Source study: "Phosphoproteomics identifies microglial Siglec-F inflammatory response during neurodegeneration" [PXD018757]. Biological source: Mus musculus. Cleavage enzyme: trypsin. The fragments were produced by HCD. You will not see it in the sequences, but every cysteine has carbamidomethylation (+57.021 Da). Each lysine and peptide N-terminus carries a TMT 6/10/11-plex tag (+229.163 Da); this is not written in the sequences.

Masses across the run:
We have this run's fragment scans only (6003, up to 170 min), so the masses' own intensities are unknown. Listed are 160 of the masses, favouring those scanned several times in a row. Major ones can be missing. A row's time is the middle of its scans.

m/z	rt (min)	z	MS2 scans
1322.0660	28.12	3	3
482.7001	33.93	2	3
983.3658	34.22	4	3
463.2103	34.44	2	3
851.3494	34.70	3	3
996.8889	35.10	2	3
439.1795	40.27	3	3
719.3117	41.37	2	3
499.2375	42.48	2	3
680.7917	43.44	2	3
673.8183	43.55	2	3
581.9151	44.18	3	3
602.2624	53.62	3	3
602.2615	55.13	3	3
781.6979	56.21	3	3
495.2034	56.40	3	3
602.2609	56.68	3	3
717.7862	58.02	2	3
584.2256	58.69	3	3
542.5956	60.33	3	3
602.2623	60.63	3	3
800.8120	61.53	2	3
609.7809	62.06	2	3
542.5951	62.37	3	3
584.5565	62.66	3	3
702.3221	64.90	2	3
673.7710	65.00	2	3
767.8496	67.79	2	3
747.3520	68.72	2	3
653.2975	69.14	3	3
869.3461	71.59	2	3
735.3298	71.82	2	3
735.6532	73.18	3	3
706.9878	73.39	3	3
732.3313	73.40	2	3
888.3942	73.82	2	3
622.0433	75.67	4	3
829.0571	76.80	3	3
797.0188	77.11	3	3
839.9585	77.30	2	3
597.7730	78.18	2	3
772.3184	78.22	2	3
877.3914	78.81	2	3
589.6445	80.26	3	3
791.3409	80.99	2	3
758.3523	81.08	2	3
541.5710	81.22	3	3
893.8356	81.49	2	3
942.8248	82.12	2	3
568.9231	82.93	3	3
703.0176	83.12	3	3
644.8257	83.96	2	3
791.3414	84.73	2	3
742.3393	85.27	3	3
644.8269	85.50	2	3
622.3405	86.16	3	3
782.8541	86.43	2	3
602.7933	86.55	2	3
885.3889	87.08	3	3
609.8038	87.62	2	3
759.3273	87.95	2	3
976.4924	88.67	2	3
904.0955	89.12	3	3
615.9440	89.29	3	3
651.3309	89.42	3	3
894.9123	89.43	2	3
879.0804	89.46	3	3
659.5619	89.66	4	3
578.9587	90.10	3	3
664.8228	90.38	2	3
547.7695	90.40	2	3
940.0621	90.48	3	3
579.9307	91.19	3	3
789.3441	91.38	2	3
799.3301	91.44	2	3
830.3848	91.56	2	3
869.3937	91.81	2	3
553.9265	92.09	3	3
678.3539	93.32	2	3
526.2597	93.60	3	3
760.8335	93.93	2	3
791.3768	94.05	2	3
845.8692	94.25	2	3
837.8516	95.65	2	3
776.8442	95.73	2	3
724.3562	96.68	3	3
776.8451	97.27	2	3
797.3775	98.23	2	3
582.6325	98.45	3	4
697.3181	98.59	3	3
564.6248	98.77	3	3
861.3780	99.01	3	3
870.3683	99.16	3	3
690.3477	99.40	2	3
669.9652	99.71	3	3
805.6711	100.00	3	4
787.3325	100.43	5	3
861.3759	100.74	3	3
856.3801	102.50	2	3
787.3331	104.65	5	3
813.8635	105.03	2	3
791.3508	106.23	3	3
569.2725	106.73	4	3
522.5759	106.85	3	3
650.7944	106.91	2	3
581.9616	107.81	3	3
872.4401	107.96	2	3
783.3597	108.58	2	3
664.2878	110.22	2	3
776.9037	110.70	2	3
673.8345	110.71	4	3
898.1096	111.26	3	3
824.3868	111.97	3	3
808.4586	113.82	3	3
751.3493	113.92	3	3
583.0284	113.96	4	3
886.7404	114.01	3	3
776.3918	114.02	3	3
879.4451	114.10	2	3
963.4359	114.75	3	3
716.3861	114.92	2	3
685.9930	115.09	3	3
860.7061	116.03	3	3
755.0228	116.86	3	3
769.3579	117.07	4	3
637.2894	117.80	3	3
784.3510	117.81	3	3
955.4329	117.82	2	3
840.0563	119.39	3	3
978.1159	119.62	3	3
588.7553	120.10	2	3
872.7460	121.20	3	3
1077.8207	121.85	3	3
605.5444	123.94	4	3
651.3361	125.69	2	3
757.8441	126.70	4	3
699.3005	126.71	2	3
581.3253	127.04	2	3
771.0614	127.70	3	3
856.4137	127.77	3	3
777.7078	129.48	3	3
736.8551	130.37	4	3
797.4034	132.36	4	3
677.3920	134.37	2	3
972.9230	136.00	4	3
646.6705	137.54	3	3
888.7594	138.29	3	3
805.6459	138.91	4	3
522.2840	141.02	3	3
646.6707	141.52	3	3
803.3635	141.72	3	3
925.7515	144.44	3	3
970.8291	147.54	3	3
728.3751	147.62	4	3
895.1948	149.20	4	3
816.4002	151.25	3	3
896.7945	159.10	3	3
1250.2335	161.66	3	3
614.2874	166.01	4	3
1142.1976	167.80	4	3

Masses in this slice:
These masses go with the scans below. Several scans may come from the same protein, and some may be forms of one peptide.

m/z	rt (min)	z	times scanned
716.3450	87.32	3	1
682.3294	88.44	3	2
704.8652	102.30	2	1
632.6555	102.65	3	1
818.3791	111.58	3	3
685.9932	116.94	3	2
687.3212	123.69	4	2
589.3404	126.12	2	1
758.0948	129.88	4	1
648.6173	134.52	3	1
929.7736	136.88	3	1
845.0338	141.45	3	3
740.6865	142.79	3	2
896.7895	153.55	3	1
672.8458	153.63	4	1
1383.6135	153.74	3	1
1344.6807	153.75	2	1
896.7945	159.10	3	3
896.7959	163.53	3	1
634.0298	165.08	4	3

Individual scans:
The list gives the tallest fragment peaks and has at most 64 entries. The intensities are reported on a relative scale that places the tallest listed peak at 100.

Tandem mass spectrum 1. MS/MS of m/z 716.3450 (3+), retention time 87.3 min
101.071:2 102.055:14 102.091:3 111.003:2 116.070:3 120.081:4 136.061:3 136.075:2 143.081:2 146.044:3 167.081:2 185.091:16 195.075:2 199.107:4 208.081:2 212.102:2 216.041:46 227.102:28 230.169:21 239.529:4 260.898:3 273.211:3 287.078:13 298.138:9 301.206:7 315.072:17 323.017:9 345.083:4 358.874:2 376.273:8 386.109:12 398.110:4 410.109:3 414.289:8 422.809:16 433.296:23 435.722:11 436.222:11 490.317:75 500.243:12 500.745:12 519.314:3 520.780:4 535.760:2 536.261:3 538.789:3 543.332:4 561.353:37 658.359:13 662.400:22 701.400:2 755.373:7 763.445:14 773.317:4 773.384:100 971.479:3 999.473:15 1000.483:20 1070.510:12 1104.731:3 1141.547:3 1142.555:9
Peptide candidates: {"ALEDDPEAAY[+79.9663]TTAGGK": "high, 99%"}
Peak labels: b5 = 773.384, y3 = 490.317, Imm-Y(ph) = 216.041, y4 = 561.353, internal PE = 227.102, y2 = 433.296, y5 = 662.400, intact tag = 230.169, internal AY[+79.9663] = 315.072, b7 = 999.473, y6 = 763.445, Imm-E = 102.055, internal AY[+79.9663]-CO = 287.078, b4 = 658.359, internal AAY[+79.9663] = 386.109, b8 = 1070.510, internal PEA = 298.138, y1 = 376.273, b2 = 414.289, b5-H2O = 755.373, b1 = 301.206, b3 = 543.332, internal PE-CO = 199.107, internal Y[+79.9663]T = 345.083, b9 = 1141.547, a1 = 273.211, a7 = 971.479, internal AA = 143.081, Imm-Y = 136.075

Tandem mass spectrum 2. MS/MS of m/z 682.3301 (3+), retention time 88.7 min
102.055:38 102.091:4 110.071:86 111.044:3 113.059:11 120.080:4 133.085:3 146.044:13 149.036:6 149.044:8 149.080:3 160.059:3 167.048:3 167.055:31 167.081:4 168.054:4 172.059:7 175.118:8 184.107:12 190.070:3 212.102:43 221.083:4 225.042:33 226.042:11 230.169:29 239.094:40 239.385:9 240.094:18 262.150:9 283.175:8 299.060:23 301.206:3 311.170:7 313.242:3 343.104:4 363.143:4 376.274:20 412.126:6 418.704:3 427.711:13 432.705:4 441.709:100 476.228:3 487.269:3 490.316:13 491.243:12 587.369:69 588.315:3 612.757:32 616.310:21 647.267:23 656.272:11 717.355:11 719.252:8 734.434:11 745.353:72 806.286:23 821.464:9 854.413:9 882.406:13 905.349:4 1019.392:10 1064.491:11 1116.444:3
Peptide candidates: {"AGEEEHVY[+79.9663]SFPNK": "high, 99%"}
Peak labels: b6 2+ = 441.709, Imm-H = 110.071, b5 = 745.353, y3 = 587.369, internal PN = 212.102, Imm-E = 102.055, b8 2+ = 612.757, intact tag = 230.169, b9-H2O 2+ = 647.267, b4 = 616.310, y1 = 376.274, y2 = 490.316, b6 = 882.406, b7 2+ = 491.243, internal PN-CO = 184.107, y6 = 1064.491, y4 = 734.434, b9 2+ = 656.272, a5 = 717.355, y5 = 821.464, a6 = 854.413, Imm-F = 120.080, b6-H2O 2+ = 432.705, internal VY[+79.9663] = 343.104, b3 = 487.269, b1 = 301.206, a4 = 588.315

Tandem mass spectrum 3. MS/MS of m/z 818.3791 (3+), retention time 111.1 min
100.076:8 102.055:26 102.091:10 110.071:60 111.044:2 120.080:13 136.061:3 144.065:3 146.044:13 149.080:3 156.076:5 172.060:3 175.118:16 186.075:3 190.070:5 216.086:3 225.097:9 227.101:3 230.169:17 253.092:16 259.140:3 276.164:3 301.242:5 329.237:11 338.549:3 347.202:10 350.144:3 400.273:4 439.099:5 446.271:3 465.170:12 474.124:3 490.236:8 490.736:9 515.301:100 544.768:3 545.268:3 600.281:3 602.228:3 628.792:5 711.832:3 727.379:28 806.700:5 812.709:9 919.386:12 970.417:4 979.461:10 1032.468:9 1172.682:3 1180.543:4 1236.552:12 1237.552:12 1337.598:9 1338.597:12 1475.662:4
Peptide candidates: {"VADPDHDHTGFLTEY[+79.9663]VATR": "high, 99%"}
Peak labels: b3 = 515.301, Imm-H = 110.071, b5 = 727.379, Imm-E = 102.055, intact tag = 230.169, internal DH = 253.092, y1 = 175.118, Imm-F = 120.080, y10 iso1 = 1237.552, y7 = 919.386, y10 = 1236.552, y11 iso1 = 1338.597, internal DPDH = 465.170, b1 = 329.237, b7 = 979.461, y3 = 347.202, y8 = 1032.468, y11 = 1337.598, b7 2+ iso1 = 490.736, prec-NH3 3+ = 812.709, internal DH-CO = 225.097, b7 2+ = 490.236, a1 = 301.242, b10-H2O 2+ = 628.792, b2 = 400.273, y2 = 276.164, internal PDHDH = 602.228, y4 = 446.271, b9-H2O 2+ = 600.281, internal PDH = 350.144, y2-NH3 = 259.140, internal TEY[+79.9663] = 474.124

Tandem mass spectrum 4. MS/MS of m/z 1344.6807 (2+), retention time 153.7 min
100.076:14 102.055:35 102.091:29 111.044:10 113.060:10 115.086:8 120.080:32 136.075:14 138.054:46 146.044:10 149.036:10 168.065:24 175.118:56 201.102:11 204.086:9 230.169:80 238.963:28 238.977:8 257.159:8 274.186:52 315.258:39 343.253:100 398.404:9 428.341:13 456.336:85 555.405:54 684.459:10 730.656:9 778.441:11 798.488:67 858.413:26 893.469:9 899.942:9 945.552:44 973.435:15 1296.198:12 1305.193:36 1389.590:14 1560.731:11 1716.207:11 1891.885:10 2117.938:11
Peptide candidates: {"LIVQDFILEATQDDY[+79.9663]VLEVR": "fairly high, 85%", "other": "very low, 15%"}
Peak labels: b1 = 343.253, b2 = 456.336, intact tag = 230.169, b5 = 798.488, y1 = 175.118, b3 = 555.405, y2 = 274.186, b6 = 945.552, a1 = 315.258, Imm-E = 102.055, Imm-F = 120.080, y6 = 858.413, y7 = 973.435, Imm-Y = 136.075, a2 = 428.341, y2-NH3 = 257.159

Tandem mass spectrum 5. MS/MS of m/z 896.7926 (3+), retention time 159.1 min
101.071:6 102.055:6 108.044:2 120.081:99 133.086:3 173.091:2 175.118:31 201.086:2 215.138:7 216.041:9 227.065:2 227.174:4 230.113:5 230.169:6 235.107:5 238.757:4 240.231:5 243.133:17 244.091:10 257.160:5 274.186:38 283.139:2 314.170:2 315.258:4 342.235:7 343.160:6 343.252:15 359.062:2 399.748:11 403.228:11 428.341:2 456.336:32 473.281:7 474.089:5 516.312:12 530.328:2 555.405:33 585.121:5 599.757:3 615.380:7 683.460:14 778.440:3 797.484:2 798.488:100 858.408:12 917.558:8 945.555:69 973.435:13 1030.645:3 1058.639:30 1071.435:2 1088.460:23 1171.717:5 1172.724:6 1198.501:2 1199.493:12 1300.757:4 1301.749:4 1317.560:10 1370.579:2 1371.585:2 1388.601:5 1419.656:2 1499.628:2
The same neutral mass as scan 4, at another charge, but 5 min later. Shared peaks include that scan's b2, b3, b5, b6, y1, y2, y6 and y7.
Peptide candidates: {"LIVQDFILEATQDDY[+79.9663]VLEVR": "high, 99%"}
Peak labels: b5 = 798.488, Imm-F = 120.081, b6 = 945.555, y2 = 274.186, b3 = 555.405, b2 = 456.336, y1 = 175.118, b7 = 1058.639, y8 = 1088.460, internal LE = 243.133, b1 = 343.252, b4 = 683.460, y7 = 973.435, y4 = 516.312, y6 = 858.408, y9-NH3 = 1199.493, y3 = 403.228, internal QD = 244.091, y10 = 1317.560, Imm-Y(ph) = 216.041, a6 = 917.558, y5 = 615.380, internal LE-CO = 215.138, b8 iso1 = 1172.724, Imm-Q = 101.071, Imm-E = 102.055, intact tag = 230.169, internal VQD = 343.160, internal DDY[+79.9663] = 474.089, y2-NH3 = 257.160, b8 = 1171.717, y11 = 1388.601, internal TQ = 230.113, internal IL = 227.174, b9 iso1 = 1301.749, a1 = 315.258, b9 = 1300.757, a7 = 1030.645, y9-H2O 2+ = 599.757, y9-H2O = 1198.501, y11-NH3 = 1371.585, y12-H2O = 1499.628, internal AT = 173.091, internal LEA = 314.170, internal EA = 201.086, internal DY[+79.9663] = 359.062, a2 = 428.341, y8-NH3 = 1071.435

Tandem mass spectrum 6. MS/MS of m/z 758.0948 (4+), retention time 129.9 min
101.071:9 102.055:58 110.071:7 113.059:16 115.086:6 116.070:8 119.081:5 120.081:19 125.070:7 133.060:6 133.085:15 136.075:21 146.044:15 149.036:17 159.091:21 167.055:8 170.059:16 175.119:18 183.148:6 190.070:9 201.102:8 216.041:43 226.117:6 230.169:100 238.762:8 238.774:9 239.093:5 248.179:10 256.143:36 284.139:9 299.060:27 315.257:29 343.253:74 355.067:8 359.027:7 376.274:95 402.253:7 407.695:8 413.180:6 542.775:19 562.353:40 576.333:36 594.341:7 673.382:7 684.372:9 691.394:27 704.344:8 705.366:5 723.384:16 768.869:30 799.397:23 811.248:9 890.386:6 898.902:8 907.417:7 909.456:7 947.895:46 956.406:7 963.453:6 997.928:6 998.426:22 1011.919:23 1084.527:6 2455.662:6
Peptide candidates: none found

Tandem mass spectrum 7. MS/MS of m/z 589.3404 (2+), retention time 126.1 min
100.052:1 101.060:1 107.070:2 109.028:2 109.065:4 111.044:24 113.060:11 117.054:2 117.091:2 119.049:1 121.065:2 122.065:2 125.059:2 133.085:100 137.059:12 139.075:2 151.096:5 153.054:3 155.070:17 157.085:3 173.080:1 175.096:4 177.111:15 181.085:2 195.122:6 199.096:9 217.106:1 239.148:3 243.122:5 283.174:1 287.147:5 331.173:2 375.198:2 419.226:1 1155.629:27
Peptide candidates: {"AILEFAER": "very low, 35%", "other": "medium, 65%"}
Peak labels: y3 = 375.198

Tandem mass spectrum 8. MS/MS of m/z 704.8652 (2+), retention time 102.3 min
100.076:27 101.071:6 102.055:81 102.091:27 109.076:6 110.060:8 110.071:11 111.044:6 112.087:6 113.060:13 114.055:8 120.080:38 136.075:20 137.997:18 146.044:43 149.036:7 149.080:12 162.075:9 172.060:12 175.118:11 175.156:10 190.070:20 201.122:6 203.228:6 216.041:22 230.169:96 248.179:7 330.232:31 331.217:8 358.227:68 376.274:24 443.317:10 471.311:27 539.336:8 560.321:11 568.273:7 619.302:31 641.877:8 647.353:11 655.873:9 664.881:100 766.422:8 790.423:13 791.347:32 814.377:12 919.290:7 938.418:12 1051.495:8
Peptide candidates: {"QIFGDY[+79.9663]K": "high, 99%"}
Peak labels: intact tag = 230.169, b1 = 358.227, Imm-F = 120.080, y4 = 791.347, y2 = 619.302, a1 = 330.232, b2 = 471.311, y1 = 376.274, Imm-Y(ph) = 216.041, Imm-Y = 136.075, b5 = 790.423, y5 = 938.418, a2 = 443.317, prec-H3PO4 2+ = 655.873, y6 = 1051.495, Imm-Q = 101.071

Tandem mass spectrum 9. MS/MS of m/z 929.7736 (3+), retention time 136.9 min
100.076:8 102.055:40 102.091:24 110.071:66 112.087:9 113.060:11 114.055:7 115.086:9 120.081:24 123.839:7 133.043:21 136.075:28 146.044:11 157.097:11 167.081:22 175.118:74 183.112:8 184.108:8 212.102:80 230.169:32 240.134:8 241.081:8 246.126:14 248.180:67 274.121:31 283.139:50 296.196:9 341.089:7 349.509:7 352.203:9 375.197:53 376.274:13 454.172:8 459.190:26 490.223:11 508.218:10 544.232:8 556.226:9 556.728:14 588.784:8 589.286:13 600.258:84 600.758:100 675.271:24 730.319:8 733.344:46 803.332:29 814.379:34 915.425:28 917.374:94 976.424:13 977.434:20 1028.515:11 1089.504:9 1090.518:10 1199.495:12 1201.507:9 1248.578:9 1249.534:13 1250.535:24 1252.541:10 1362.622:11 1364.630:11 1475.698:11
Peptide candidates: {"AY[+79.9663]MQNPNAIILCIQDGSVDAER": "high, 99%"}
Peak labels: b5 = 917.374, y1 = 175.118, y3 = 375.197, internal PNA = 283.139, y7 = 733.344, Imm-E = 102.055, intact tag = 230.169, b4 = 803.332, Imm-Y = 136.075, b3 = 675.271, Imm-C(cam) = 133.043, y11 = 1249.534, y5 = 589.286, y9 = 976.424, b8 = 1199.495, y13 = 1475.698, y4 = 490.223, y12 = 1362.622, y10 = 1089.504, Imm-R-NH3 = 112.087, b2 = 544.232

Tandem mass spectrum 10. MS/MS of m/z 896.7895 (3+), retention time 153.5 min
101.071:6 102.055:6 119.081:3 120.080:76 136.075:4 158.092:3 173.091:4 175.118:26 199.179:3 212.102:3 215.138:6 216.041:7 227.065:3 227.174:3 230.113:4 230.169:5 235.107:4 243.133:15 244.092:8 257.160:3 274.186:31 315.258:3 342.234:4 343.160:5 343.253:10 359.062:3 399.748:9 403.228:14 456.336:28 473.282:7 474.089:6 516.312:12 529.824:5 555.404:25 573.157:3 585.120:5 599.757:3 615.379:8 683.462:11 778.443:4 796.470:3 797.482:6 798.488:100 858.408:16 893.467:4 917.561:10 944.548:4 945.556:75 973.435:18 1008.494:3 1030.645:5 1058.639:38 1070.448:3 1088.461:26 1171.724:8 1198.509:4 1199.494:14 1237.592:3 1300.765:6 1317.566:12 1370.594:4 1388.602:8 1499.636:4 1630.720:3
The same neutral mass as scan 4, at another charge and at about the same time. The peaks in common include that scan's b2, b3, b5, b6, y1, y2, y6 and y7.
Peptide candidates: {"LIVQDFILEATQDDY[+79.9663]VLEVR": "high, 99%"}
Peak labels: b5 = 798.488, Imm-F = 120.080, b6 = 945.556, b7 = 1058.639, y2 = 274.186, b2 = 456.336, y8 = 1088.461, y1 = 175.118, b3 = 555.404, y7 = 973.435, y6 = 858.408, internal LE = 243.133, y9-NH3 = 1199.494, y3 = 403.228, y10 = 1317.566, y4 = 516.312, b4 = 683.462, b1 = 343.253, a6 = 917.561, y5 = 615.379, internal QD = 244.092, y11 = 1388.602, b8 = 1171.724, Imm-Y(ph) = 216.041, Imm-Q = 101.071, internal LE-CO = 215.138, Imm-E = 102.055, b9 = 1300.765, internal DDY[+79.9663] = 474.089, internal VQD = 343.160, intact tag = 230.169, a7 = 1030.645, Imm-Y = 136.075, y12-H2O = 1499.636, internal AT = 173.091, internal TQ = 230.113, y11-H2O = 1370.594, y9-H2O = 1198.509, internal IL-CO = 199.179, y9-H2O 2+ = 599.757, y8-H2O = 1070.448, y13 = 1630.720, a1 = 315.258, internal IL = 227.174, internal DDY[+79.9663]V = 573.157, y2-NH3 = 257.160, internal TQ-H2O = 212.102, internal DY[+79.9663] = 359.062, y1-NH3 = 158.092

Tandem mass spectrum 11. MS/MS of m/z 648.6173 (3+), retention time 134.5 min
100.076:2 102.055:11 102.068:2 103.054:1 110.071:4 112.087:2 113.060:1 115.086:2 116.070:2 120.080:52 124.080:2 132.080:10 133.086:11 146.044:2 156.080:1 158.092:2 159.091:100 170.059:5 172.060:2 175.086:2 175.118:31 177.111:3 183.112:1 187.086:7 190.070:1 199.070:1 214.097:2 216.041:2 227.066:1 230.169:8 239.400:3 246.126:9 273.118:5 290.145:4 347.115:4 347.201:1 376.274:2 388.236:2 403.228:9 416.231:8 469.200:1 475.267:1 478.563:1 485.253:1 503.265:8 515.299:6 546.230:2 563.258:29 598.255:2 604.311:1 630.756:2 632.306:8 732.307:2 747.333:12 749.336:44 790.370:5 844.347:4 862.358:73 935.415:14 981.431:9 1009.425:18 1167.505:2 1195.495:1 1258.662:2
Peptide candidates: {"GESEDDFWWCIDR": "high, 99%"}
Peak labels: Imm-W = 159.091, b6 = 862.358, Imm-F = 120.080, y5 = 749.336, y1 = 175.118, y4 = 563.258, b7 = 1009.425, y6 = 935.415, b5 = 747.333, Imm-E = 102.055, a7 = 981.431, y3 = 403.228, intact tag = 230.169, b3 = 503.265, b2 = 416.231, b4 = 632.306, y2-NH3 = 273.118, y2 = 290.145, internal WC = 347.115, b6-H2O = 844.347, y5-NH3 = 732.307, Imm-R-NH3 = 112.087, a2 = 388.236, y1-NH3 = 158.092, a8 = 1167.505, y4-NH3 = 546.230, b8 = 1195.495, a4 = 604.311, a3 = 475.267, b3-H2O = 485.253

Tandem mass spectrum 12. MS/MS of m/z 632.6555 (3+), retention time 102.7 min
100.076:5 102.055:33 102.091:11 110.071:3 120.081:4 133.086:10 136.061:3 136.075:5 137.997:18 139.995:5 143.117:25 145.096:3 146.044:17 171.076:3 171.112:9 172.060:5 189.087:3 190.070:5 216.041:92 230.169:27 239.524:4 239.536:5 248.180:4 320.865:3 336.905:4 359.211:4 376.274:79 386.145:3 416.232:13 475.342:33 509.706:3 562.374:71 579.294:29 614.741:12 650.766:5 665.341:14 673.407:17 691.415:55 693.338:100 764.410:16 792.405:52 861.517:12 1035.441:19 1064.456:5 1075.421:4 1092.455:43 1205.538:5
Peptide candidates: {"EGYNVY[+79.9663]GIESVK": "high, 99%"}
Peak labels: b4 = 693.338, Imm-Y(ph) = 216.041, y1 = 376.274, y3 = 562.374, y4 = 691.415, b5 = 792.405, b7 = 1092.455, Imm-E = 102.055, y2 = 475.342, b3 = 579.294, intact tag = 230.169, internal GI-CO = 143.117, b6 = 1035.441, y4-H2O = 673.407, a5 = 764.410, a4 = 665.341, b2 = 416.232, y6 = 861.517, internal GI = 171.112, a7 = 1064.456, Imm-Y = 136.075, b8 = 1205.538, b1 = 359.211, b7-NH3 = 1075.421

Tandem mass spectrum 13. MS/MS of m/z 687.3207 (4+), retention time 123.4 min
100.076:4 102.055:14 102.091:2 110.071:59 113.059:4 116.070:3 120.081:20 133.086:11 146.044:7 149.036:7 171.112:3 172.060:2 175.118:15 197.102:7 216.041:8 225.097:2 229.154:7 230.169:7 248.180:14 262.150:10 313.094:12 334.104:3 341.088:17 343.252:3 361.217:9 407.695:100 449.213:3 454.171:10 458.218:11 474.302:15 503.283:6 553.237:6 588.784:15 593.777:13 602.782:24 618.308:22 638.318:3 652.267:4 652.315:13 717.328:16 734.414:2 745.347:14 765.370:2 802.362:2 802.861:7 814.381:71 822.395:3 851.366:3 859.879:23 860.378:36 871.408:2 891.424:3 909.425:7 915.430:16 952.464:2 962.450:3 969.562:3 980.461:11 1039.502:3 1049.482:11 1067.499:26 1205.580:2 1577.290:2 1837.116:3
Peptide candidates: {"LCDFGSASHVADNDITPY[+79.9663]LVSR": "high, 99%"}
Peak labels: y6 2+ = 407.695, y6 = 814.381, Imm-H = 110.071, b14 2+ iso1 = 860.378, b8 = 1067.499, b9 2+ = 602.782, b14 2+ = 859.879, b3 = 618.308, Imm-F = 120.081, internal PY[+79.9663] = 341.088, y7 = 915.430, y5 = 717.328, y1 = 175.118, y4 = 474.302, b12 2+ = 745.347, b9-H2O 2+ = 593.777, b10 2+ = 652.315, internal PY[+79.9663]-CO = 313.094, y7 2+ = 458.218, b7 = 980.461, b8-H2O = 1049.482, internal PY[+79.9663]L = 454.171, y2 = 262.150, y3 = 361.217, Imm-Y(ph) = 216.041, intact tag = 230.169, internal SH-CO = 197.102, b6 = 909.425, b2 = 503.283, internal PY[+79.9663]LV = 553.237, b14-NH3 2+ = 851.366, b1 = 343.252, b5 = 822.395, b7-H2O = 962.450, internal VA = 171.112, y7-H2O 2+ = 449.213, a8 = 1039.502, b6-H2O = 891.424, internal SH = 225.097, b4 = 765.370, a7 = 952.464, b13 2+ = 802.362

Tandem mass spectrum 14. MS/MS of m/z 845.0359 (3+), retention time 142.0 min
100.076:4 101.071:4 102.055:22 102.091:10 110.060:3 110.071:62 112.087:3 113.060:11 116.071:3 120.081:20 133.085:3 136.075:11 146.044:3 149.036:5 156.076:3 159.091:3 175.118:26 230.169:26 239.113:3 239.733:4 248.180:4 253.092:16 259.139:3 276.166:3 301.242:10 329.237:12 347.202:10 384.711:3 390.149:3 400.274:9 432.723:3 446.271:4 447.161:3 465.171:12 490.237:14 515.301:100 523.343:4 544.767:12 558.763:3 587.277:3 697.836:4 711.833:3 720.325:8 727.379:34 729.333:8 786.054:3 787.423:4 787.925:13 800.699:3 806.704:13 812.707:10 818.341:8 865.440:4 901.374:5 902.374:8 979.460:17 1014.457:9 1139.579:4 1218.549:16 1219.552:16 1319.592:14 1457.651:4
Relative to scan 3, this peptide measures about 79.97 Da heavier. The peaks in common include that scan's b3, b5, b7, b7 2+, y1, y2, y3 and y4.
Peptide candidates: {"VADPDHDHTGFLT[+79.9663]EY[+79.9663]VATR": "high, 99%"}
Peak labels: b3 = 515.301, Imm-H = 110.071, b5 = 727.379, y1 = 175.118, intact tag = 230.169, Imm-E = 102.055, Imm-F = 120.081, b7 = 979.460, y10-H3PO4 iso1 = 1219.552, y10-H3PO4 = 1218.549, internal DH = 253.092, b7 2+ = 490.237, y11-H3PO4 = 1319.592, b1 = 329.237, internal DPDH = 465.171, Imm-Y = 136.075, y3 = 347.202, a1 = 301.242, y8-H3PO4 = 1014.457, b2 = 400.274, y6 = 818.341, y7-H3PO4 = 901.374, y4 = 446.271, Imm-R-NH3 = 112.087, b8 2+ = 558.763, y2-NH3 = 259.139, internal HDH = 390.149, internal HT = 239.113, b6 2+ = 432.723, y2 = 276.166

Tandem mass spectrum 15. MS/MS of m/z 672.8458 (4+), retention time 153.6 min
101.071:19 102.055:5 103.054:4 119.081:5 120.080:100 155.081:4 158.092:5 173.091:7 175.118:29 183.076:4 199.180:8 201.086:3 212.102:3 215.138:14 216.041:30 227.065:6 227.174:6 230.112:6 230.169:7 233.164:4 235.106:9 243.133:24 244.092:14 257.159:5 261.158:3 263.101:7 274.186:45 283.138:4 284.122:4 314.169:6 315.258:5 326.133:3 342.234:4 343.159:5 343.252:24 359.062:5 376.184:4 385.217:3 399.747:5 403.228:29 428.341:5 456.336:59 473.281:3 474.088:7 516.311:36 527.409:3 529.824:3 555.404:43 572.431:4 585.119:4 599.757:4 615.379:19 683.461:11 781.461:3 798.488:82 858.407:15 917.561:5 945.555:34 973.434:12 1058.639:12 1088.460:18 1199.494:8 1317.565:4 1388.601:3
The same neutral mass as scan 5, in a different charge state, but 5 min earlier. Recurring here: that scan's y3, y4, y5, y6, y7, y8, y10 and y11.
Peptide candidates: {"LIVQDFILEATQDDY[+79.9663]VLEVR": "high, 99%"}
Peak labels: Imm-F = 120.080, b5 = 798.488, b2 = 456.336, y2 = 274.186, b3 = 555.404, y4 = 516.311, b6 = 945.555, Imm-Y(ph) = 216.041, y3 = 403.228, y1 = 175.118, internal LE = 243.133, b1 = 343.252, Imm-Q = 101.071, y5 = 615.379, y8 = 1088.460, y6 = 858.407, internal QD = 244.092, internal LE-CO = 215.138, b7 = 1058.639, y7 = 973.434, b4 = 683.461, internal DF-CO = 235.106, internal IL-CO = 199.180, y9-NH3 = 1199.494, intact tag = 230.169, internal DF = 263.101, internal DDY[+79.9663] = 474.088, internal AT = 173.091, internal TQ = 230.112, internal IL = 227.174, internal LEA = 314.169, a6 = 917.561, y2-NH3 = 257.159, a1 = 315.258, internal VQD = 343.159, y1-NH3 = 158.092, internal DY[+79.9663] = 359.062, Imm-E = 102.055, a2 = 428.341, internal FI-CO = 233.164, internal AT-H2O = 155.081, y10 = 1317.565, internal EA-H2O = 183.076, internal DFI = 376.184, y9-H2O 2+ = 599.757, y3-H2O = 385.217, b5-NH3 = 781.461, y11 = 1388.601, internal EA = 201.086, a3 = 527.409, internal TQ-H2O = 212.102, internal FI = 261.158

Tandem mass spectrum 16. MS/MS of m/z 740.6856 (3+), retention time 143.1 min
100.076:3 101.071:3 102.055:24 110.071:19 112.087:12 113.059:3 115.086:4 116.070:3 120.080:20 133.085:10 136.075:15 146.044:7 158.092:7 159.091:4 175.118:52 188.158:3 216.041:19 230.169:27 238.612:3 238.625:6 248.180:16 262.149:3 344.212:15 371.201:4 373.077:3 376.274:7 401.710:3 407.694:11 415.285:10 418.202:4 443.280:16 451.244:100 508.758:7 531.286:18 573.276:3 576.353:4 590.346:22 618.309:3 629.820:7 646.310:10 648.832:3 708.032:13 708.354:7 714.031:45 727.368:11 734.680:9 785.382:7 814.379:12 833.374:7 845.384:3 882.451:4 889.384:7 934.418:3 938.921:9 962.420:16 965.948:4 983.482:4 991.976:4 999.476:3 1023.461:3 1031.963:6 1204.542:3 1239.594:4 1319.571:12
Peptide candidates: {"NVFY[+79.9663]ELEDVRDIQDR": "high, 99%"}
Peak labels: y7 2+ = 451.244, y1 = 175.118, intact tag = 230.169, Imm-E = 102.055, b3 = 590.346, Imm-F = 120.080, Imm-Y(ph) = 216.041, y4 = 531.286, b5 = 962.420, b2 = 443.280, b1 = 344.212, Imm-Y = 136.075, prec-H3PO4 3+ = 708.032, Imm-R-NH3 = 112.087, b8 = 1319.571, y5 = 646.310, a2 = 415.285, y14 2+ = 938.921, prec-H2O 3+ = 734.680, b4 = 833.374, y6-NH3 = 785.382, y8 2+ = 508.758, y10 2+ = 629.820, y13 2+ = 889.384, y1-NH3 = 158.092, b13 2+ = 965.948, internal DVR = 371.201, y3 = 418.202, b14 2+ = 1023.461, y8-NH3 = 999.476, y9 2+ = 573.276, y6 2+ = 401.710, b11 2+ = 845.384, Imm-Q = 101.071, b7 = 1204.542, a5 = 934.418, internal Y[+79.9663]E = 373.077

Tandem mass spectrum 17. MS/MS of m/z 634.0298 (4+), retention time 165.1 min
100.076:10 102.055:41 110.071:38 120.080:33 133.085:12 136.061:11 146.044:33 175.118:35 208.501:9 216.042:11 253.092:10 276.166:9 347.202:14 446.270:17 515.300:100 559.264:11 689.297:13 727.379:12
Peptide candidates: {"VADPDHDHTGFLT[+79.9663]EY[+79.9663]VATR": "low, 45%", "VADPDHDHT[+79.9663]GFLTEY[+79.9663]VATR": "low, 40%"}
The doubt is over which residue is modified.
Peak labels, assuming the first: b3 = 515.300, Imm-E = 102.055, Imm-H = 110.071, y1 = 175.118, Imm-F = 120.080, y4 = 446.270, y3 = 347.202, y5 = 689.297, b5 = 727.379, Imm-Y(ph) = 216.042, internal DH = 253.092, y2 = 276.166

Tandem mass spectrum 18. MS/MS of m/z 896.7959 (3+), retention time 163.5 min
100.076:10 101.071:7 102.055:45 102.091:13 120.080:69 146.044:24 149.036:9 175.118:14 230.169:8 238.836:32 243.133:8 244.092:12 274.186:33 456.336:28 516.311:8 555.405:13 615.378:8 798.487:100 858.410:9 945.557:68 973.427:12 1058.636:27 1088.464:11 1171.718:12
The same precursor as scan 5, but 4 min later. The peaks in common include that scan's b8, y1, y2, y4, y5, y6, y7 and y8.
Peptide candidates: {"LIVQDFILEATQDDY[+79.9663]VLEVR": "high, 99%"}
Peak labels: b5 = 798.487, Imm-F = 120.080, b6 = 945.557, Imm-E = 102.055, y2 = 274.186, b2 = 456.336, b7 = 1058.636, y1 = 175.118, b3 = 555.405, y7 = 973.427, b8 = 1171.718, internal QD = 244.092, y8 = 1088.464, y6 = 858.410, internal LE = 243.133, y4 = 516.311, y5 = 615.378, intact tag = 230.169, Imm-Q = 101.071

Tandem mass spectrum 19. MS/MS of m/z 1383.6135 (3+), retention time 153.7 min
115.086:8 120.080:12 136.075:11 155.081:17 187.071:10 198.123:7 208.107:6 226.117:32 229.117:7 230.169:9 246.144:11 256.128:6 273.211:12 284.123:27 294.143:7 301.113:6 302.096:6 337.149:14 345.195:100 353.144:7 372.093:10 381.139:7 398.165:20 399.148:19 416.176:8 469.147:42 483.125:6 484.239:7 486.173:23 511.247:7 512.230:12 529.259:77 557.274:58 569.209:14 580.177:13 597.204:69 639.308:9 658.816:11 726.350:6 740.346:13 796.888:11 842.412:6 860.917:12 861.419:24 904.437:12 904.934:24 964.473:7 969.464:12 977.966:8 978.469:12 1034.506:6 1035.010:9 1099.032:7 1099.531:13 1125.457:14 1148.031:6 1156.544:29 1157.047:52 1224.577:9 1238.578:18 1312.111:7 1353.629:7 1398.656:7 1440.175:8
Peptide candidates: {"DPDERPTFEYIQSFLEDYFTATEPQY[+79.9663]QPGENL": "fairly high, 90%"}
Peak labels: b1 = 345.195, y5 = 529.259, internal PQY[+79.9663]Q = 597.204, b3 = 557.274, b17 2+ iso1 = 1157.047, internal PQY[+79.9663] = 469.147, internal PQ = 226.117, b17 2+ = 1156.544, internal PGE = 284.123, b12 2+ iso1 = 861.419, b13 2+ iso1 = 904.934, internal PGEN = 398.165, internal PG = 155.081, y9 = 1125.457, b10 2+ = 740.346, b16 2+ iso1 = 1099.531, Imm-F = 120.080, b12 2+ = 860.917, y5-NH3 = 512.230, b14-NH3 2+ = 969.464, b14 2+ iso1 = 978.469, b13 2+ = 904.437, b9 2+ = 658.816, Imm-Y = 136.075, b11 2+ = 796.888, y2 = 246.144, internal GE = 187.071, internal QY[+79.9663] = 372.093, b15 2+ iso1 = 1035.010, y6-H2O = 639.308, intact tag = 230.169, b14 2+ = 977.966, internal PQ-CO = 198.123, b16 2+ = 1099.032, y5-H2O = 511.247, b20-NH3 2+ = 1353.629, y2-NH3 = 229.117, b15 2+ = 1034.506, b5 = 842.412, b17-NH3 2+ = 1148.031, internal GEN = 301.113

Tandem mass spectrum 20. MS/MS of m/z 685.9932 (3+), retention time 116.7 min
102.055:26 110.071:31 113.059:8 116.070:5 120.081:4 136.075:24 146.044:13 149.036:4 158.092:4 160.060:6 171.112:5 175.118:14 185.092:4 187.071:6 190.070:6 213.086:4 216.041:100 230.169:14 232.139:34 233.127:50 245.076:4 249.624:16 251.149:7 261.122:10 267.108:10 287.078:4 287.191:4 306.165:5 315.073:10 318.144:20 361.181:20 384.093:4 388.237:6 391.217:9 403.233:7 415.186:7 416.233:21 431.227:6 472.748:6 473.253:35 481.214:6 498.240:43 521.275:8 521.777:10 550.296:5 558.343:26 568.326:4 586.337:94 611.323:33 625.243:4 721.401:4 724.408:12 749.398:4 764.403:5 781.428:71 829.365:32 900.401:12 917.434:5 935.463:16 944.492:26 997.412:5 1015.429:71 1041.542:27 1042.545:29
Peptide candidates: {"GEGLY[+79.9663]ADPYGLLHEGR": "high, 99%"}
Peak labels: Imm-Y(ph) = 216.041, b4 = 586.337, y7 = 781.428, b7 = 1015.429, internal PY-CO = 233.127, y4 = 498.240, b3 = 473.253, y2 = 232.139, y5 = 611.323, b5 = 829.365, Imm-H = 110.071, y9 iso1 = 1042.545, y9 = 1041.542, Imm-E = 102.055, a4 = 558.343, y8 = 944.492, Imm-Y = 136.075, b2 = 416.233, y3 = 361.181, internal PYG = 318.144, y4 2+ = 249.624, intact tag = 230.169, y1 = 175.118, b6 = 900.401, y6 = 724.408, internal Y[+79.9663]A = 315.073, internal HE = 267.108, y9 2+ iso1 = 521.777, internal PY = 261.122, y7 2+ = 391.217, y9 2+ = 521.275, internal LH = 251.149, y4-NH3 = 481.214, internal EG = 187.071, internal PYGL = 431.227, y8 2+ = 472.748, a2 = 388.237, y7-NH3 = 764.403, y5 2+ = 306.165, internal GL = 171.112, b7-H2O = 997.412, b4-H2O = 568.326, b1 = 287.191, y1-NH3 = 158.092, internal Y[+79.9663]A-CO = 287.078, internal DP = 213.086, internal DP-CO = 185.092

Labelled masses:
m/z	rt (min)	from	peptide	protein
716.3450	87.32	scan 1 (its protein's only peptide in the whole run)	ALEDDPEAAY[+79.9663]TTAGGK	Epha8 (rests on one peptide)
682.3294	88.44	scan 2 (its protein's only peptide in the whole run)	AGEEEHVY[+79.9663]SFPNK	Pxn (rests on one peptide)
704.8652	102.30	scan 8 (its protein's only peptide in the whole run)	QIFGDY[+79.9663]K	Plp1 (rests on one peptide)
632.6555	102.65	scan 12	EGYNVY[+79.9663]GIESVK	Gria2
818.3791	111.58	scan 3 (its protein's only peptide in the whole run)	VADPDHDHTGFLTEY[+79.9663]VATR	Mapk1 (rests on one peptide)
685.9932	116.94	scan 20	GEGLY[+79.9663]ADPYGLLHEGR	Srcin1
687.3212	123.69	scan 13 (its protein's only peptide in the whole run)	LCDFGSASHVADNDITPY[+79.9663]LVSR	Prp4k (rests on one peptide)
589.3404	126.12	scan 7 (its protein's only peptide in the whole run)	AILEFAER (only a guess)	Ptpn9, if the peptide is right (rests on one peptide)
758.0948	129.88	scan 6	no label	-
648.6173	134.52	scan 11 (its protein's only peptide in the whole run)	GESEDDFWWCIDR	Ahcyl1 (or a close relative) (rests on one peptide)
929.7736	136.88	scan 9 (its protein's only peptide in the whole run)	AY[+79.9663]MQNPNAIILCIQDGSVDAER	Opa1 (rests on one peptide)
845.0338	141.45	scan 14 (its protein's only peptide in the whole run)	VADPDHDHTGFLT[+79.9663]EY[+79.9663]VATR	Mapk1 (rests on one peptide)
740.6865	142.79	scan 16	NVFY[+79.9663]ELEDVRDIQDR	Srcin1
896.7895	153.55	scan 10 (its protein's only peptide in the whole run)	LIVQDFILEATQDDY[+79.9663]VLEVR	Ptprz1 (rests on one peptide)
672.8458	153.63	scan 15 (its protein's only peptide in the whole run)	LIVQDFILEATQDDY[+79.9663]VLEVR	Ptprz1 (rests on one peptide)
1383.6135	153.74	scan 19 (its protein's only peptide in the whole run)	DPDERPTFEYIQSFLEDYFTATEPQY[+79.9663]QPGENL	Yes1 (rests on one peptide)
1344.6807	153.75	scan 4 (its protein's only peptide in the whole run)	LIVQDFILEATQDDY[+79.9663]VLEVR	Ptprz1 (rests on one peptide)
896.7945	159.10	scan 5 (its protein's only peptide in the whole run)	LIVQDFILEATQDDY[+79.9663]VLEVR	Ptprz1 (rests on one peptide)
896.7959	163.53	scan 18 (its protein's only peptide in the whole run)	LIVQDFILEATQDDY[+79.9663]VLEVR	Ptprz1 (rests on one peptide)
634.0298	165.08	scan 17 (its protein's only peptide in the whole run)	VADPDHDHTGFLT[+79.9663]EY[+79.9663]VATR (site uncertain)	Mapk1 (rests on one peptide)

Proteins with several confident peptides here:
- Scans 16 and 20: 2 peptides of SRC kinase signaling inhibitor 1 (Srcin1, Q9QWI6). These scans cover residues 306-320 and 460-475 of its 1250 residues.